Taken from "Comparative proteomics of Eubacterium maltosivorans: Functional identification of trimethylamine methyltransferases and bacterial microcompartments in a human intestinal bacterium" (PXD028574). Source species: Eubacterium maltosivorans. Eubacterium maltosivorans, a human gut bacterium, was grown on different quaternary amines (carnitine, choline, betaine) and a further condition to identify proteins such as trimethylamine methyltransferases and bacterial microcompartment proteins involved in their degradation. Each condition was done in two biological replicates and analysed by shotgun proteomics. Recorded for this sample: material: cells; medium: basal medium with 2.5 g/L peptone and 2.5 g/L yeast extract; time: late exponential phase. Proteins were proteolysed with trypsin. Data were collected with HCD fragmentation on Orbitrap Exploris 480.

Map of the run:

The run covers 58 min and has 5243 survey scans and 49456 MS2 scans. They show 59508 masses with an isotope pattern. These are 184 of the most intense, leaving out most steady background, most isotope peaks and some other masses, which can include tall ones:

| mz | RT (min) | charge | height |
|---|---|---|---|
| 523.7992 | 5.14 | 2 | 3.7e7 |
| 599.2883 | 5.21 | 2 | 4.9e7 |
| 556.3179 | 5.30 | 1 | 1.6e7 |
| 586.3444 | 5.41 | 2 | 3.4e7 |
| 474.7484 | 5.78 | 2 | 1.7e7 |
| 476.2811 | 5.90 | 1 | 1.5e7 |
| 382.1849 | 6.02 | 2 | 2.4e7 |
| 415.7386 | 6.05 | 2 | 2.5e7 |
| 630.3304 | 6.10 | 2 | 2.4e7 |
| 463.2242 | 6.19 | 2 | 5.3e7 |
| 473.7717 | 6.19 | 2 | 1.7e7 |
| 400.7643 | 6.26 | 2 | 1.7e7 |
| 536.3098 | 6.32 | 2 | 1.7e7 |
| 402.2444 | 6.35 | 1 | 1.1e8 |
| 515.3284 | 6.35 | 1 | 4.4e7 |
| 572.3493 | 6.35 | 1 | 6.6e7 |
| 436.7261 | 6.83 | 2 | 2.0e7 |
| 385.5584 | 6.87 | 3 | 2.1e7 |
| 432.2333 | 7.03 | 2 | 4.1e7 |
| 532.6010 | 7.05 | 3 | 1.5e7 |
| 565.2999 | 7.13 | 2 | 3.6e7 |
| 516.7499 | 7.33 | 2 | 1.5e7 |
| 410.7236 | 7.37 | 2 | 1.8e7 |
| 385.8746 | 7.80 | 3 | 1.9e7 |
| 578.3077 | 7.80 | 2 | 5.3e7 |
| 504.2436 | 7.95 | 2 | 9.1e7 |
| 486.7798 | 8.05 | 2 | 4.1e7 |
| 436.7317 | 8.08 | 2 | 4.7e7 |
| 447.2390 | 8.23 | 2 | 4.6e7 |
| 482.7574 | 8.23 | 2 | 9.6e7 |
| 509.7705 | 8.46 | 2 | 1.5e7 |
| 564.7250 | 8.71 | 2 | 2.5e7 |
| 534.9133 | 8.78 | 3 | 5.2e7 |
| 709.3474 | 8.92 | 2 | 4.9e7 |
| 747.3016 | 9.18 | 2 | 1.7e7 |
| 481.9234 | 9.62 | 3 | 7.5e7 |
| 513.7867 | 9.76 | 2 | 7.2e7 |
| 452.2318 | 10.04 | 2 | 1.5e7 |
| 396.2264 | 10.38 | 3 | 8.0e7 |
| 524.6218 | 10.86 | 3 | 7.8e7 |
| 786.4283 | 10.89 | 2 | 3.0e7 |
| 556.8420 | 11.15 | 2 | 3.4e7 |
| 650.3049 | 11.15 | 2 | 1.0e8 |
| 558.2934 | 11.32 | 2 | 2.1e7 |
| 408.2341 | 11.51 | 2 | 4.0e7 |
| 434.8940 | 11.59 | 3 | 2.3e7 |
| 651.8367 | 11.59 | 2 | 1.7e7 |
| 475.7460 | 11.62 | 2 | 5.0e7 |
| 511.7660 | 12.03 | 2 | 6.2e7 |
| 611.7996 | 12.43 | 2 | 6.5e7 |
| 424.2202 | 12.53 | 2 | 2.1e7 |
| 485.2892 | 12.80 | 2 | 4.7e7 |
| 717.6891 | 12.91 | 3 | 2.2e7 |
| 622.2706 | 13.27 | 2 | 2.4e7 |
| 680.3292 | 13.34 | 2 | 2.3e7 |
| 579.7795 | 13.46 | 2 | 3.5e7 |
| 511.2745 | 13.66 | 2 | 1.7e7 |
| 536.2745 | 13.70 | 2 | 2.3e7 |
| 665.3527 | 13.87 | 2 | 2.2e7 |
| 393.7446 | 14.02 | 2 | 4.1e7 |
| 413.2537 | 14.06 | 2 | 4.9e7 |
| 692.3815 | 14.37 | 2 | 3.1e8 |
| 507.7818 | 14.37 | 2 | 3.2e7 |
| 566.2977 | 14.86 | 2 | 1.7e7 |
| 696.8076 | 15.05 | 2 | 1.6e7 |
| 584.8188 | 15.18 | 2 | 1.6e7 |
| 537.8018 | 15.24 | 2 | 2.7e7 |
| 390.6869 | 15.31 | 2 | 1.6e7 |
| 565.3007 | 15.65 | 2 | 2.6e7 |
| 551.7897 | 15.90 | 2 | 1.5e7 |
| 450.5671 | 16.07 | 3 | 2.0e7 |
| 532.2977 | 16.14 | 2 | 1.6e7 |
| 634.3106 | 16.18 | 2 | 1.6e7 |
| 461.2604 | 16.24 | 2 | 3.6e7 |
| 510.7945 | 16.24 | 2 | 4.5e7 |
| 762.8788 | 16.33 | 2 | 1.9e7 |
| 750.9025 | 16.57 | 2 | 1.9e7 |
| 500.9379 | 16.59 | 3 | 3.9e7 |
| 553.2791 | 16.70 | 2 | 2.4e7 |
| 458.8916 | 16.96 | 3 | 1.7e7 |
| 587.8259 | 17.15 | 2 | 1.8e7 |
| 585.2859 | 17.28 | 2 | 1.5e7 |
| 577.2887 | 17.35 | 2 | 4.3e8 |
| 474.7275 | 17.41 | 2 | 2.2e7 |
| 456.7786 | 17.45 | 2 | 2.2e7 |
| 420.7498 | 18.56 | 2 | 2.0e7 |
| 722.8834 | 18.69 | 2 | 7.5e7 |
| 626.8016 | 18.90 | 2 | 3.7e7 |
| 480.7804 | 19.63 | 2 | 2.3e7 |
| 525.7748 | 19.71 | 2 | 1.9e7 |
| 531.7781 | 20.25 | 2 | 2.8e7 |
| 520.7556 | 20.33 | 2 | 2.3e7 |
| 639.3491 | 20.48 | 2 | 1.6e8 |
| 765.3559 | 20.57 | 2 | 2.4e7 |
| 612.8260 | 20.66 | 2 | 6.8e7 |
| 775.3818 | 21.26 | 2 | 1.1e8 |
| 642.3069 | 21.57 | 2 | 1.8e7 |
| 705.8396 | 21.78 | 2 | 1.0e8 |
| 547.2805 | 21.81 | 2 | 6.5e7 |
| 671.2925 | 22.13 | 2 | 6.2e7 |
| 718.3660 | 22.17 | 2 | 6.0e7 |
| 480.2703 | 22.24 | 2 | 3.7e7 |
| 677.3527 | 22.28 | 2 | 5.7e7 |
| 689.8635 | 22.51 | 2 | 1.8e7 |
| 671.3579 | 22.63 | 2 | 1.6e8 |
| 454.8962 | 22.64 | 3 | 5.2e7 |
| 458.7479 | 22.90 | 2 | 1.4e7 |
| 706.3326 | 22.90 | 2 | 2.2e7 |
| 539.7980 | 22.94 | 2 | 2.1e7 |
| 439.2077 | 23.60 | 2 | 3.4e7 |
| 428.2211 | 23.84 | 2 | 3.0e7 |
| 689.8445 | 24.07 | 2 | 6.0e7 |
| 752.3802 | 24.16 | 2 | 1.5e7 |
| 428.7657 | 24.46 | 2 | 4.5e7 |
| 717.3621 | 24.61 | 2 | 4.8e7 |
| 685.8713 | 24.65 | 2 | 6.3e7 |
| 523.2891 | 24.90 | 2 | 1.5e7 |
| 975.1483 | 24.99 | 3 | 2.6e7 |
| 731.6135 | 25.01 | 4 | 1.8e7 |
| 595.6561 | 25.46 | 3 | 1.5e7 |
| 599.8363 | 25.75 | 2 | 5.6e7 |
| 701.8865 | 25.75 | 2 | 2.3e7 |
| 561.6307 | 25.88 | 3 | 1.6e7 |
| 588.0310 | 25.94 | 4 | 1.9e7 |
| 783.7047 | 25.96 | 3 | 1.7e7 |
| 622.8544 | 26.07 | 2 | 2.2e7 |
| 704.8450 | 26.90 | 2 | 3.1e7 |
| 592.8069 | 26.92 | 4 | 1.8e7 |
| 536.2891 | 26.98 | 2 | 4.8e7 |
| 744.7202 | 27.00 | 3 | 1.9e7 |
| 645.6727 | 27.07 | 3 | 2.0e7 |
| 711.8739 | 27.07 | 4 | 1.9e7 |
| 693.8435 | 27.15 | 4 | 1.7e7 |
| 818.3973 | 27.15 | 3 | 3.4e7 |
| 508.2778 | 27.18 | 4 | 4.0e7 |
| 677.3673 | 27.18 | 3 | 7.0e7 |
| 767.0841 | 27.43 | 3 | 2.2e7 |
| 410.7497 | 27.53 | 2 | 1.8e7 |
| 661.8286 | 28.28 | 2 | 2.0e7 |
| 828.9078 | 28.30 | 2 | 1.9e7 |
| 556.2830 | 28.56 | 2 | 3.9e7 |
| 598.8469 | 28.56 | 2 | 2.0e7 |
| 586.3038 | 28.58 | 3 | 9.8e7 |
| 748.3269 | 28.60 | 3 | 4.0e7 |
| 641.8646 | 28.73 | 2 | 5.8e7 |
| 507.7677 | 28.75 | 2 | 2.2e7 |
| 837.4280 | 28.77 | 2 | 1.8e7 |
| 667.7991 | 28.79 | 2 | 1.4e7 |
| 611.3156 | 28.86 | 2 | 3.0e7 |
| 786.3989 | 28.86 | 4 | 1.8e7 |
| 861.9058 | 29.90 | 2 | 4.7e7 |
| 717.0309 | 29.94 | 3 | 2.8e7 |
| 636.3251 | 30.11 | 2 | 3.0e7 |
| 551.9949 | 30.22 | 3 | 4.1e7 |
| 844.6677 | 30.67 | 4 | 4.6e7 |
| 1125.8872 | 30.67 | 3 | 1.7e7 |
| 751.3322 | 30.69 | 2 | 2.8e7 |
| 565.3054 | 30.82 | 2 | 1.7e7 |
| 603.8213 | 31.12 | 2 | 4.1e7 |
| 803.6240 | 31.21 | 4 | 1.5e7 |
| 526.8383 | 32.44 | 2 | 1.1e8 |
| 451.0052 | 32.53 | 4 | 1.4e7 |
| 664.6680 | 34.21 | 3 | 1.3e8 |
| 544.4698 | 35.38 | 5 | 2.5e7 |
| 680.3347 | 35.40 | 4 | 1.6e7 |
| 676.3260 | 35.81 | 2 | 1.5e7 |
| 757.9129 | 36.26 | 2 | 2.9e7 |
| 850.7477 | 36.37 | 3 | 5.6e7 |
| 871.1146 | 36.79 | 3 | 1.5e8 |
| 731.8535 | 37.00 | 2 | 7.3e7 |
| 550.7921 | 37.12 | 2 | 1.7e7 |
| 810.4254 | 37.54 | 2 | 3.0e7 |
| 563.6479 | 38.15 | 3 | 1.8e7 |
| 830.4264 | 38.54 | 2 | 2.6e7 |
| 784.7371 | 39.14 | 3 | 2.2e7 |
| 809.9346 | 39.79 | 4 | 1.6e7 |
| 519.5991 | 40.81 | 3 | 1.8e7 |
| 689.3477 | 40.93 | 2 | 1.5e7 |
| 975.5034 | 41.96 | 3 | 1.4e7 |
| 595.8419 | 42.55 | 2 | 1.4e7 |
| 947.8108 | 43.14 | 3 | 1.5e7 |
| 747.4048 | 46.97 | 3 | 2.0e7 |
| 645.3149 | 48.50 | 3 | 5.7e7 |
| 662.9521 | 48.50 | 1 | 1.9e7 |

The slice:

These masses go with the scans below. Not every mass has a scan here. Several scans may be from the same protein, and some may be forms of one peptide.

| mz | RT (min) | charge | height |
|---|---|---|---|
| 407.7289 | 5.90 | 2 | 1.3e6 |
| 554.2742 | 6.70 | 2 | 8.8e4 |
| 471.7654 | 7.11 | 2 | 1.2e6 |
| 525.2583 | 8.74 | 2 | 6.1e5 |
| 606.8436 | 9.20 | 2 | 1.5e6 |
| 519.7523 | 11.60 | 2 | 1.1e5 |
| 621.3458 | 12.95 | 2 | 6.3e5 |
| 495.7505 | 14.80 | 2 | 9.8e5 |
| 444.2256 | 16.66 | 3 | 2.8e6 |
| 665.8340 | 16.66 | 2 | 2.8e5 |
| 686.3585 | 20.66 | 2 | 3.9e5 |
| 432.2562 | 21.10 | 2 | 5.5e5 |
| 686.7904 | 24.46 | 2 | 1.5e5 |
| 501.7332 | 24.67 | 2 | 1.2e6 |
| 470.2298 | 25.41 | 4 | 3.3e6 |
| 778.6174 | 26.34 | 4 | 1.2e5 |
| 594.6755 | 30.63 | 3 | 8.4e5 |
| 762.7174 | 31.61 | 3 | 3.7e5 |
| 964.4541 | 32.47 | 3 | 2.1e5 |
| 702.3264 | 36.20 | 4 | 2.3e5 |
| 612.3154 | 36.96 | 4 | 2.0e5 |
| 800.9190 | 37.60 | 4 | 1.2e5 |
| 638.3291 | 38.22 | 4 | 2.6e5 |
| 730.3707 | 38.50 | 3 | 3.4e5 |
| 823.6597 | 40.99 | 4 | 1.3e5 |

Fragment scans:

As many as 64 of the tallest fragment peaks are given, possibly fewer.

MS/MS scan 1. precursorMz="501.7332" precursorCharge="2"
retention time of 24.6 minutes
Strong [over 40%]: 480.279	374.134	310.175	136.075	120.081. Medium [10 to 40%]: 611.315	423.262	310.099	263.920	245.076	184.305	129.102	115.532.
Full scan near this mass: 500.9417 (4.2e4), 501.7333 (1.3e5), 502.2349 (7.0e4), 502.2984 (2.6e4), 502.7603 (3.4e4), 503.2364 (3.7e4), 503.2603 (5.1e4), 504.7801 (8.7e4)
First choice: EDFMGIYK, very strong
Protein: Pyruvate, phosphate dikinase (CPZ25_001755, A0A4V1GLK3)
Assignments:
y2: 310.175
y3: 423.262
y4: 480.279
y5: 611.315
b2: 245.076
y1-H2O: 129.102
b3-H2O: 374.134
F immonium: 120.081
Y immonium: 136.075

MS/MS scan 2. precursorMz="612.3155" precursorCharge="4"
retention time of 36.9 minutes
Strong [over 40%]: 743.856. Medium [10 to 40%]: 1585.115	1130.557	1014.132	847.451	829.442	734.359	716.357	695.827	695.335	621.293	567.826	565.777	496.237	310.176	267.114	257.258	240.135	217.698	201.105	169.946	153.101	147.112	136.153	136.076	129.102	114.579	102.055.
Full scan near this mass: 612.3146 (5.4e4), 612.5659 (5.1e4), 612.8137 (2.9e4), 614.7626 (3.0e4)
First choice: EKYLAELLPMQKEDFMGIYK, strong
Protein: Pyruvate, phosphate dikinase (CPZ25_001755, A0A4V1GLK3)
Assignments:
y1: 147.112
y2: 310.176
y9: 1130.557
y9++: 565.777
y11++: 695.335
y12++: 743.856
y12+++: 496.237
b6: 734.359
b7: 847.451
y1-H2O: 129.102
y10-NH3++: 621.293
b2-H2O: 240.135
b6-H2O: 716.357
b7-H2O: 829.442
a1: 102.055
Y immonium: 136.076

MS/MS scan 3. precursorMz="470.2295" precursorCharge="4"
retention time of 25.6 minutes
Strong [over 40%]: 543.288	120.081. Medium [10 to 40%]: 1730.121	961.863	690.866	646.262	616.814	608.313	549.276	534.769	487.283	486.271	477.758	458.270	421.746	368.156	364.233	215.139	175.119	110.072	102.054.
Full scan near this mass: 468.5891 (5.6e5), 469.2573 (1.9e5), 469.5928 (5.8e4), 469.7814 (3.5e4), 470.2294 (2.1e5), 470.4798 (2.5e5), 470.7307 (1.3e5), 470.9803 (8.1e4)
First choice: TEHMFFNEDRIPSVR, very strong
Protein: Pyruvate, phosphate dikinase (CPZ25_001755, A0A4V1GLK3)
Assignments:
y1: 175.119
y4: 458.270
y6++: 364.233
y7++: 421.746
y8++: 486.271
y9++: 543.288
y10++: 616.814
b3: 368.156
b5: 646.262
y8-NH3++: 477.758
y9-NH3++: 534.769
y10-NH3++: 608.313
E immonium: 102.054
H immonium: 110.072
F immonium: 120.081

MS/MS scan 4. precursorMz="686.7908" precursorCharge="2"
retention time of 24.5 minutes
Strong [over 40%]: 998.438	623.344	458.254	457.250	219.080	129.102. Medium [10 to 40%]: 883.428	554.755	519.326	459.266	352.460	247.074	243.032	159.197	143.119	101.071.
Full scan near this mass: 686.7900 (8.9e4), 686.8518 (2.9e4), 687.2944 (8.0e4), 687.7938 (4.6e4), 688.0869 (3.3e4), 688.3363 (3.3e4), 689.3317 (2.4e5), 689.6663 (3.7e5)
First choice: DMQDMEFTVEK, strong
Protein: Pyruvate, phosphate dikinase (CPZ25_001755, A0A4V1GLK3)
Assignments:
y5: 623.344
y7: 883.428
y8: 998.438
b2: 247.074
y1-H2O: 129.102
y4-H2O: 458.254
y9-H2O++: 554.755
a2: 219.080
Q immonium: 101.071

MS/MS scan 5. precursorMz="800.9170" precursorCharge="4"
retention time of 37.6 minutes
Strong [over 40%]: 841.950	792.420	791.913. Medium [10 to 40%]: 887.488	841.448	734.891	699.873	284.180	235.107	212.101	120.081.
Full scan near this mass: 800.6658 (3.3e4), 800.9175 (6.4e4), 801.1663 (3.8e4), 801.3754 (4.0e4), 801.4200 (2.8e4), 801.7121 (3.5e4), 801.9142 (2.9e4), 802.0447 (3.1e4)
First choice: NPATGENKLFGEFLVNAQGEDVVAGIRTPR isolated at M+1, weak
Protein: Pyruvate, phosphate dikinase (CPZ25_001755, A0A4V1GLK3), if the peptide is right
Assignments:
y14++: 734.891
y15++: 791.913
y16++: 841.448
b2: 212.101
F immonium: 120.081
y15++ 13C: 792.420
y16++ 13C: 841.950

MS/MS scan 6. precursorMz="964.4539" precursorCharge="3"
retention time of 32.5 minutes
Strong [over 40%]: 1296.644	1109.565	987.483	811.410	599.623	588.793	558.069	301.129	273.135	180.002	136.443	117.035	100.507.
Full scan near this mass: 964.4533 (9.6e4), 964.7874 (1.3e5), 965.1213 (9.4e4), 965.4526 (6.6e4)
First choice: HYKDMQDMEFTVEKGQLYMLQTR, weak
Protein: Pyruvate, phosphate dikinase (CPZ25_001755, A0A4V1GLK3), if the peptide is right
Assignments:
y6: 811.410
y9: 1109.565
y16++: 987.483
b2: 301.129
a2: 273.135

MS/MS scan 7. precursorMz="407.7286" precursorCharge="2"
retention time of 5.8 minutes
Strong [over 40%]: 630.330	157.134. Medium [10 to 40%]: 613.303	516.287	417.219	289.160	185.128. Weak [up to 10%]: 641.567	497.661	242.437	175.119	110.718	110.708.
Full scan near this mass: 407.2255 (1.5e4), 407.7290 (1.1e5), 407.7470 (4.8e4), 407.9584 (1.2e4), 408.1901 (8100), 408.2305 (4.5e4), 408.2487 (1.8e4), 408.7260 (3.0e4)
First choice: ALNVQNR, very strong
Protein: FprA family A-type flavoprotein (CPZ25_000960, A0A4P9C5U6)
Assignments:
y1: 175.119
y2: 289.160
y3: 417.219
y4: 516.287
y5: 630.330
b2: 185.128
y5-NH3: 613.303
a2: 157.134

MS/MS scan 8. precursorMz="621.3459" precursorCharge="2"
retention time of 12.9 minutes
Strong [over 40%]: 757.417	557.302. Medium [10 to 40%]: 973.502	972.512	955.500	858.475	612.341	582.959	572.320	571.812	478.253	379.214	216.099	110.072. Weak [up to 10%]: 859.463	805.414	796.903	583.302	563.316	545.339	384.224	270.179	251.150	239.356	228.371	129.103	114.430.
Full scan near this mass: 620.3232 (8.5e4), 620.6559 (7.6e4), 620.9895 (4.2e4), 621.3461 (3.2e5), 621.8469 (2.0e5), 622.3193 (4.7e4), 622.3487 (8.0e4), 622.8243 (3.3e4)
First choice: VGINTPDELRK, very strong
Protein: Competence protein TfoX (CPZ25_019325, A0A4P9CCL5)
Assignments:
y4: 545.339
y6: 757.417
y6++: 379.214
y7: 858.475
y8: 972.512
y10++: 571.812
b3: 270.179
b4: 384.224
y8-NH3++: 478.253
a2: 129.103
precursor-H2O++: 612.341
int(NT): 216.099

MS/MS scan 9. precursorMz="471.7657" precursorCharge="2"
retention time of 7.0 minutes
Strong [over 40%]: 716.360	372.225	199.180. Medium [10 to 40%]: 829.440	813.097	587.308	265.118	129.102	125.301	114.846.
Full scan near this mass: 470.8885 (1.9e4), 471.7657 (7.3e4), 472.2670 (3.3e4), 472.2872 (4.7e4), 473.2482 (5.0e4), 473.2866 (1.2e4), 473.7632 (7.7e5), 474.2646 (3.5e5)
First choice: LLETNPQK, very strong
Protein: Class I SAM-dependent methyltransferase (CPZ25_012710, A0A4V1GM59)
Assignments:
y3: 372.225
y5: 587.308
y6: 716.360
y7: 829.440
y1-H2O: 129.102
a2: 199.180

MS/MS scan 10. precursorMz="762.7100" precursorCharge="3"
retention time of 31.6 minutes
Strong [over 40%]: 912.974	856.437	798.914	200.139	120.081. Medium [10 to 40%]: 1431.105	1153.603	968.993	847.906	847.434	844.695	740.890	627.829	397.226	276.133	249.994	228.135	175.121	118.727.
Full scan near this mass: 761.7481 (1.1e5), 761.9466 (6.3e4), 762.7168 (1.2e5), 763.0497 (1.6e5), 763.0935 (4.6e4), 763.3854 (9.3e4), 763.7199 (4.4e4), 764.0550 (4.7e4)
First choice: EGFQIDTQLTTDHLQEVVGR, strong
Protein: Pyruvate, phosphate dikinase (CPZ25_001755, A0A4V1GLK3)
Assignments:
y1: 175.121
y10: 1153.603
y11++: 627.829
y14++: 798.914
y15++: 856.437
y16++: 912.974
y15-H2O++: 847.434
int(FQ): 276.133
F immonium: 120.081

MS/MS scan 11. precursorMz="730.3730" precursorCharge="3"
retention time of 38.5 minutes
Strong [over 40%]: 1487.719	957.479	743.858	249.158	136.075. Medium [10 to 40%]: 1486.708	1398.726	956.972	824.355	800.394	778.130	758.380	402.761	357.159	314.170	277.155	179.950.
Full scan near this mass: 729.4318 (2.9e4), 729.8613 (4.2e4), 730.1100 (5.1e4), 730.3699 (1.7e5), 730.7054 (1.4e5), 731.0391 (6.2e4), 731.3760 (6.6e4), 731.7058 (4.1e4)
First choice: YLAELLPMQKEDFMGIYK, weak
Protein: Pyruvate, phosphate dikinase (CPZ25_001755, A0A4V1GLK3), if the peptide is right
Assignments:
y6: 758.380
y12: 1486.708
y12++: 743.858
y13++: 800.394
y16++: 956.972
b2: 277.155
a2: 249.158
int(LAE): 314.170
int(PMQ): 357.159
Y immonium: 136.075
y16++ 13C: 957.479
y12 13C: 1487.719

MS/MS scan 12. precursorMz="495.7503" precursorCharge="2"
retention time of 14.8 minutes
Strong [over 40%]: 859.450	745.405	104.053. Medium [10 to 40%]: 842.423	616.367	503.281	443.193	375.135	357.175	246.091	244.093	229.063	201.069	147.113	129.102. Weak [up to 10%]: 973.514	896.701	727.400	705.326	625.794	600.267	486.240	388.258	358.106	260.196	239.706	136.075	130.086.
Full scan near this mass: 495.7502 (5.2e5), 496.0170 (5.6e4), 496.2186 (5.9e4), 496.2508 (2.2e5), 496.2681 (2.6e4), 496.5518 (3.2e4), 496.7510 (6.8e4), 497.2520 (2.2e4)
First choice: MNELDQIK, very strong
Protein: Competence protein TfoX (CPZ25_019325, A0A4P9CCL5)
Assignments:
y1: 147.113
y2: 260.196
y3: 388.258
y4: 503.281
y5: 616.367
y6: 745.405
y7: 859.450
b2: 246.091
b3: 375.135
y1-H2O: 129.102
y1-NH3: 130.086
y6-H2O: 727.400
y7-NH3: 842.423
b2-NH3: 229.063
b3-NH3: 358.106
int(NE): 244.093
int(NEL): 357.175
M immonium: 104.053

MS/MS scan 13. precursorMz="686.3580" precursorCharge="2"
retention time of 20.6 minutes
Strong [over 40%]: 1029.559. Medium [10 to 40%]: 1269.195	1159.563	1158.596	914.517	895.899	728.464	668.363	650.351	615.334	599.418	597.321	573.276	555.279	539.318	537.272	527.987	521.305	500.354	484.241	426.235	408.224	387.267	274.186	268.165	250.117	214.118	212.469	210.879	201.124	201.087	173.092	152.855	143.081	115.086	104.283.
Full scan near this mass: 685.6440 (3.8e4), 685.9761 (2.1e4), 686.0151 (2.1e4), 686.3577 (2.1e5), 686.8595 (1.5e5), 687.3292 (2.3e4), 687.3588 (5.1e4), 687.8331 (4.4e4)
First choice: AAAEN(deam)GEEVILVR, very strong
Protein: Pyruvate, phosphate dikinase (CPZ25_001755, A0A4V1GLK3)
Assignments:
y2: 274.186
y3: 387.267
y4: 500.354
y5: 599.418
y6: 728.464
y8: 914.517
y9: 1029.559
y10: 1158.596
b2: 143.081
b3: 214.118
a2: 115.086
int(AE-CO): 173.092
int(AE): 201.087

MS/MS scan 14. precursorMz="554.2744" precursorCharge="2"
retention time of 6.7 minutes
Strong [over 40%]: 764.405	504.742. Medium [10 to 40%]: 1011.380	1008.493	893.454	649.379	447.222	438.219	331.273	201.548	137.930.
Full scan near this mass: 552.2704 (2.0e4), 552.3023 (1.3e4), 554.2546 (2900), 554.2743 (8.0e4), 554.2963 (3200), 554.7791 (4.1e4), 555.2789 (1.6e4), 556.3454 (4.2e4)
First choice: VDEDAKQFR, very strong
Protein: Pyruvate, phosphate dikinase (CPZ25_001755, A0A4V1GLK3)
Assignments:
y5: 649.379
y6: 764.405
y7: 893.454
y7++: 447.222
y8: 1008.493
y8++: 504.742
y7-H2O++: 438.219

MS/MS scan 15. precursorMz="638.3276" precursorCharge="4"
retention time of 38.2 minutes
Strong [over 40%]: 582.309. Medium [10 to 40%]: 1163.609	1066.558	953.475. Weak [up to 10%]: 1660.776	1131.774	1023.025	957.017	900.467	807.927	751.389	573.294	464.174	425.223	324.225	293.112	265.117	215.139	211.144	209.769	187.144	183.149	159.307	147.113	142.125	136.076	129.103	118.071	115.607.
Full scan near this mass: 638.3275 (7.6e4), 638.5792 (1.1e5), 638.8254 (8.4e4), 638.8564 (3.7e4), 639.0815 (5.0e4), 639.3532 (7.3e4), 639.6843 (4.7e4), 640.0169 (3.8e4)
First choice: LTYEMIGQINSHMSVLEDITKK, strong
Protein: Pyruvate, phosphate dikinase (CPZ25_001755, A0A4V1GLK3)
Assignments:
y1: 147.113
y10++: 582.309
y13++: 751.389
y14++: 807.927
y16++: 900.467
y17++: 957.017
b2: 215.139
y1-H2O: 129.103
a2: 187.144
int(TY): 265.117
int(YE): 293.112
Y immonium: 136.076

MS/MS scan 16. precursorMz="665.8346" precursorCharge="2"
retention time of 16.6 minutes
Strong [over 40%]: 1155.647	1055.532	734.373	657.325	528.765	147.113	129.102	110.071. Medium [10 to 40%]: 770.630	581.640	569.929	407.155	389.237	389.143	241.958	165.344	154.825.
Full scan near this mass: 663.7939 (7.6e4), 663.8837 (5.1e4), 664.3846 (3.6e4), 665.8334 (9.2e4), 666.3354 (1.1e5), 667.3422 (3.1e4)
First choice: QFHDTAELLEK, strong
Protein: Pyruvate, phosphate dikinase (CPZ25_001755, A0A4V1GLK3)
Assignments:
y1: 147.113
y3: 389.237
b9: 1055.532
y1-H2O: 129.102
precursor-NH3++: 657.325
H immonium: 110.071

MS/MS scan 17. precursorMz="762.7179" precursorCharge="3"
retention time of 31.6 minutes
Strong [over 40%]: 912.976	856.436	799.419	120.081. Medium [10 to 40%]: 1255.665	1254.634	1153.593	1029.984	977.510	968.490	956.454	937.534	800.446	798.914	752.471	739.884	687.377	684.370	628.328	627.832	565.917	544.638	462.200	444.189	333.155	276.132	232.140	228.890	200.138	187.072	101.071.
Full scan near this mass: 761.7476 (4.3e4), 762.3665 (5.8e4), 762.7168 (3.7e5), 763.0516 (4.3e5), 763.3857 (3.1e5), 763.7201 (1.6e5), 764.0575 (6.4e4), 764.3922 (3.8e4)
The same precursor as scan 10 and at about the same time. Recurring here: that scan's y10, y11++, y14++, y15++ and y16++.
First choice: EGFQIDTQLTTDHLQEVVGR, very strong
Protein: Pyruvate, phosphate dikinase (CPZ25_001755, A0A4V1GLK3)
Assignments:
y2: 232.140
y6: 687.377
y8: 937.534
y10: 1153.593
y11: 1254.634
y11++: 627.832
y12++: 684.370
y14++: 798.914
y15++: 856.436
y16++: 912.976
b2: 187.072
b4: 462.200
y13-NH3++: 739.884
y17-NH3++: 968.490
b4-H2O: 444.189
int(FQ): 276.132
int(GFQ): 333.155
Q immonium: 101.071
F immonium: 120.081
y11++ 13C: 628.328
y14++ 13C: 799.419

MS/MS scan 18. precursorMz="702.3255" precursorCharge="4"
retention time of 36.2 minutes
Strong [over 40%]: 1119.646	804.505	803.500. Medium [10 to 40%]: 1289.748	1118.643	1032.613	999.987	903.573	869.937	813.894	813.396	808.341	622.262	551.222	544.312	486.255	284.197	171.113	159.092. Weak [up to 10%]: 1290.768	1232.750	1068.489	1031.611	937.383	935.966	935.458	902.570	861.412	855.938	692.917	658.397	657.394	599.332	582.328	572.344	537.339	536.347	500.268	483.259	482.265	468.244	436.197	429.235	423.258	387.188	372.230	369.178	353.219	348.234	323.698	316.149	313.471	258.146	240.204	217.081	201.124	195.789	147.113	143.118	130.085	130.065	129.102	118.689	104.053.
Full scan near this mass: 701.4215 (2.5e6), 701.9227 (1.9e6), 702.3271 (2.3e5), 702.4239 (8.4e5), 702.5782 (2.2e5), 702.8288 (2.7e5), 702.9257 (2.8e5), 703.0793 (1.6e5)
First choice: GSIGTKEPELSGHFGQLMEWADSC(pam)R, weak
Protein: Pyruvate, phosphate dikinase (CPZ25_001755, A0A4V1GLK3), if the peptide is right
Assignments:
y3: 436.197
y4: 551.222
y5: 622.262
y6: 808.341
y7: 937.383
b3: 258.146
b6: 544.312
b16++: 813.396
b17++: 869.937
b18++: 935.458
b19++: 999.987
b17-NH3++: 861.412
M immonium: 104.053
W immonium: 159.092
b16++ 13C: 813.894
b18++ 13C: 935.966

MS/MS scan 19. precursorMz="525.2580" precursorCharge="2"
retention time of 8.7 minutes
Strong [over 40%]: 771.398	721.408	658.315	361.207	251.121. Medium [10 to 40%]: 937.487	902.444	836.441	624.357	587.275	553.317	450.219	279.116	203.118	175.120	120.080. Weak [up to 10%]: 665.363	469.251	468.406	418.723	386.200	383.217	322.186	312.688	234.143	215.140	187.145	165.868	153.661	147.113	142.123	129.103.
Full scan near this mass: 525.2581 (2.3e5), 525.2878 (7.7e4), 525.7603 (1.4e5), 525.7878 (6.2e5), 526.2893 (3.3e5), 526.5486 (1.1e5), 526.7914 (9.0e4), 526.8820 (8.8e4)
First choice: FMIAHSESK, very strong
Protein: Class I SAM-dependent methyltransferase (CPZ25_012710, A0A4V1GM59)
Assignments:
y1: 147.113
y2: 234.143
y4: 450.219
y5: 587.275
y6: 658.315
y7: 771.398
y7++: 386.200
y8: 902.444
b2: 279.116
y1-H2O: 129.103
a2: 251.121
int(IAH): 322.186
F immonium: 120.080

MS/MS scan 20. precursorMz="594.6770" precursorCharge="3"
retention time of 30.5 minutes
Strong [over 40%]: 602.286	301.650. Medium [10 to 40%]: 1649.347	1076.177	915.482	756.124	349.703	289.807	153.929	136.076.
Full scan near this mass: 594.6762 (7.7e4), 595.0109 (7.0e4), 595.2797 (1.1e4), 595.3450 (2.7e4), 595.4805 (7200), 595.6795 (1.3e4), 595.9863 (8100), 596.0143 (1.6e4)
First choice: KIDAIITLAQLPENSR, weak
Protein: Class I SAM-dependent methyltransferase (CPZ25_012710, A0A4V1GM59), if the peptide is right
Assignments:
y5: 602.286
y5++: 301.650

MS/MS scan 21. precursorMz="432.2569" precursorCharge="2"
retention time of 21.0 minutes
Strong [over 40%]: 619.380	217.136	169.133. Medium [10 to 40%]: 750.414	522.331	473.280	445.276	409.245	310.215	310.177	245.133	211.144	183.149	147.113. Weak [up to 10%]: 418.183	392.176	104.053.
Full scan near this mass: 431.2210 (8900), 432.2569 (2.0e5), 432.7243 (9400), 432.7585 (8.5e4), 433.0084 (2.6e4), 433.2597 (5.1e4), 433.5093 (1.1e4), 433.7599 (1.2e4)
First choice: IMPLVYK, very strong
Protein: Pyruvate, phosphate dikinase (CPZ25_001755, A0A4V1GLK3)
Assignments:
y1: 147.113
y2: 310.177
y3: 409.245
y4: 522.331
y5: 619.380
y6: 750.414
b2: 245.133
a2: 217.136
int(PL-CO): 183.149
int(PL): 211.144
int(PLV): 310.215
int(PLVY): 473.280
M immonium: 104.053

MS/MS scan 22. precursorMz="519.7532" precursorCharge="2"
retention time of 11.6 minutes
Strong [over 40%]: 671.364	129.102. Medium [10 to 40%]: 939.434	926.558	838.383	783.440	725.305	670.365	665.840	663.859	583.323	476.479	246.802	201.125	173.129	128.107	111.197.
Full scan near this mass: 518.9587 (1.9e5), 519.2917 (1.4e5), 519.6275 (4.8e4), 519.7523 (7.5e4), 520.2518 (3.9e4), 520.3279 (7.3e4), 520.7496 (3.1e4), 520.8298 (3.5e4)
First choice: VTLAC(pam)TECK, very weak
Protein: Large ribosomal subunit protein bL33 (rpmG, A0A4P9CC45), if the peptide is right
Assignments:
y6: 725.305
y7: 838.383
y8: 939.434
b2: 201.125
y1-H2O: 129.102
a2: 173.129

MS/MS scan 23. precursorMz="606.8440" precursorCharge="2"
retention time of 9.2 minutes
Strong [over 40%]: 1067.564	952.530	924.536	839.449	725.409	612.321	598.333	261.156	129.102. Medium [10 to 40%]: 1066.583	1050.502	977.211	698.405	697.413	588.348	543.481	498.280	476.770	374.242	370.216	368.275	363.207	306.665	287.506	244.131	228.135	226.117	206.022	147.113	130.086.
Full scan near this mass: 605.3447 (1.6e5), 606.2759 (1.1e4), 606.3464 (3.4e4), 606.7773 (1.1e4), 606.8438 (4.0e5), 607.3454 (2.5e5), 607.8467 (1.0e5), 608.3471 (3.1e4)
First choice: RGGVQNLNLNK, very strong
Protein: Competence protein TfoX (CPZ25_019325, A0A4P9CCL5)
Assignments:
y1: 147.113
y2: 261.156
y3: 374.242
b4: 370.216
b5: 498.280
b6: 612.321
b6++: 306.665
b7: 725.409
b7++: 363.207
b8: 839.449
b9: 952.530
b9++: 476.770
b10: 1066.583
y1-H2O: 129.102
y1-NH3: 130.086
y2-NH3: 244.131
a7: 697.413
a9: 924.536
precursor-NH3++: 598.333
int(VQ): 228.135

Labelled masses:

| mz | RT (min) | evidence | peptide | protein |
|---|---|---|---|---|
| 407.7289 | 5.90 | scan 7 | ALNVQNR | FprA family A-type flavoprotein (A0A4P9C5U6) |
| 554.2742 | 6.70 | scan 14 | VDEDAKQFR | Pyruvate, phosphate dikinase (A0A4V1GLK3) |
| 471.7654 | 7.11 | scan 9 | LLETNPQK | Class I SAM-dependent methyltransferase (A0A4V1GM59) |
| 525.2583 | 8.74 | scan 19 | FMIAHSESK | Class I SAM-dependent methyltransferase (A0A4V1GM59) |
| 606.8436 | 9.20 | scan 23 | RGGVQNLNLNK | Competence protein TfoX (A0A4P9CCL5) |
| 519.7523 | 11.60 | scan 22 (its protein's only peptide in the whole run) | VTLAC(pam)TECK (only a guess) | rpmG, if the peptide is right (rests on one peptide) |
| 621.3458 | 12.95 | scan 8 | VGINTPDELRK | Competence protein TfoX (A0A4P9CCL5) |
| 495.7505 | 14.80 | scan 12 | MNELDQIK | Competence protein TfoX (A0A4P9CCL5) |
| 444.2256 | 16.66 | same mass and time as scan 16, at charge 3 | QFHDTAELLEK | Pyruvate, phosphate dikinase (A0A4V1GLK3) |
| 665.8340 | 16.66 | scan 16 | QFHDTAELLEK | Pyruvate, phosphate dikinase (A0A4V1GLK3) |
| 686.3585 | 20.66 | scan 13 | AAAEN(deam)GEEVILVR | Pyruvate, phosphate dikinase (A0A4V1GLK3) |
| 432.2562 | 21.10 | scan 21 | IMPLVYK | Pyruvate, phosphate dikinase (A0A4V1GLK3) |
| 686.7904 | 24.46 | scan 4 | DMQDMEFTVEK | Pyruvate, phosphate dikinase (A0A4V1GLK3) |
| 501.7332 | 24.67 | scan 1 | EDFMGIYK | Pyruvate, phosphate dikinase (A0A4V1GLK3) |
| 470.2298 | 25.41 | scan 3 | TEHMFFNEDRIPSVR | Pyruvate, phosphate dikinase (A0A4V1GLK3) |
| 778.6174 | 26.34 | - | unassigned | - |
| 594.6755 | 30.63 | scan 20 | KIDAIITLAQLPENSR (uncertain) | Class I SAM-dependent methyltransferase (A0A4V1GM59), if the peptide is right |
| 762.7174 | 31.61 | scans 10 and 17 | EGFQIDTQLTTDHLQEVVGR | Pyruvate, phosphate dikinase (A0A4V1GLK3) |
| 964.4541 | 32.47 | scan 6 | HYKDMQDMEFTVEKGQLYMLQTR (uncertain) | Pyruvate, phosphate dikinase (A0A4V1GLK3), if the peptide is right |
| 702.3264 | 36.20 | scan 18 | GSIGTKEPELSGHFGQLMEWADSC(pam)R (only a guess) | Pyruvate, phosphate dikinase (A0A4V1GLK3), if the peptide is right |
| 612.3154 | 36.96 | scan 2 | EKYLAELLPMQKEDFMGIYK | Pyruvate, phosphate dikinase (A0A4V1GLK3) |
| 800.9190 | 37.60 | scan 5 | NPATGENKLFGEFLVNAQGEDVVAGIRTPR isolated at M+1 (uncertain) | Pyruvate, phosphate dikinase (A0A4V1GLK3), if the peptide is right |
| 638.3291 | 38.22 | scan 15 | LTYEMIGQINSHMSVLEDITKK | Pyruvate, phosphate dikinase (A0A4V1GLK3) |
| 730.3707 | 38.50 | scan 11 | YLAELLPMQKEDFMGIYK (uncertain) | Pyruvate, phosphate dikinase (A0A4V1GLK3), if the peptide is right |
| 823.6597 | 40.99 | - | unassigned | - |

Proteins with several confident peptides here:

- Scans 1, 2, 3, 4, 10, 13, 14, 15, 16, 17 and 21: 10 peptides of Pyruvate, phosphate dikinase (CPZ25_001755, A0A4V1GLK3). These scans cover residues 57-78, 163-182, 296-313, 317-327, 415-427, 475-483, 561-575 and 587-606 of its 875 residues. Scans 5, 6, 11 and 18 may belong here too.
- Scans 8, 12 and 23: 3 peptides of Competence protein TfoX (CPZ25_019325, A0A4P9CCL5). These scans cover residues 1-8, 27-37 and 49-59 of its 92 residues.
- Scans 9 and 19: 2 peptides of Class I SAM-dependent methyltransferase (CPZ25_012710, A0A4V1GM59). These scans cover residues 57-64 and 134-142 of its 194 residues. Scan 20 may belong here too.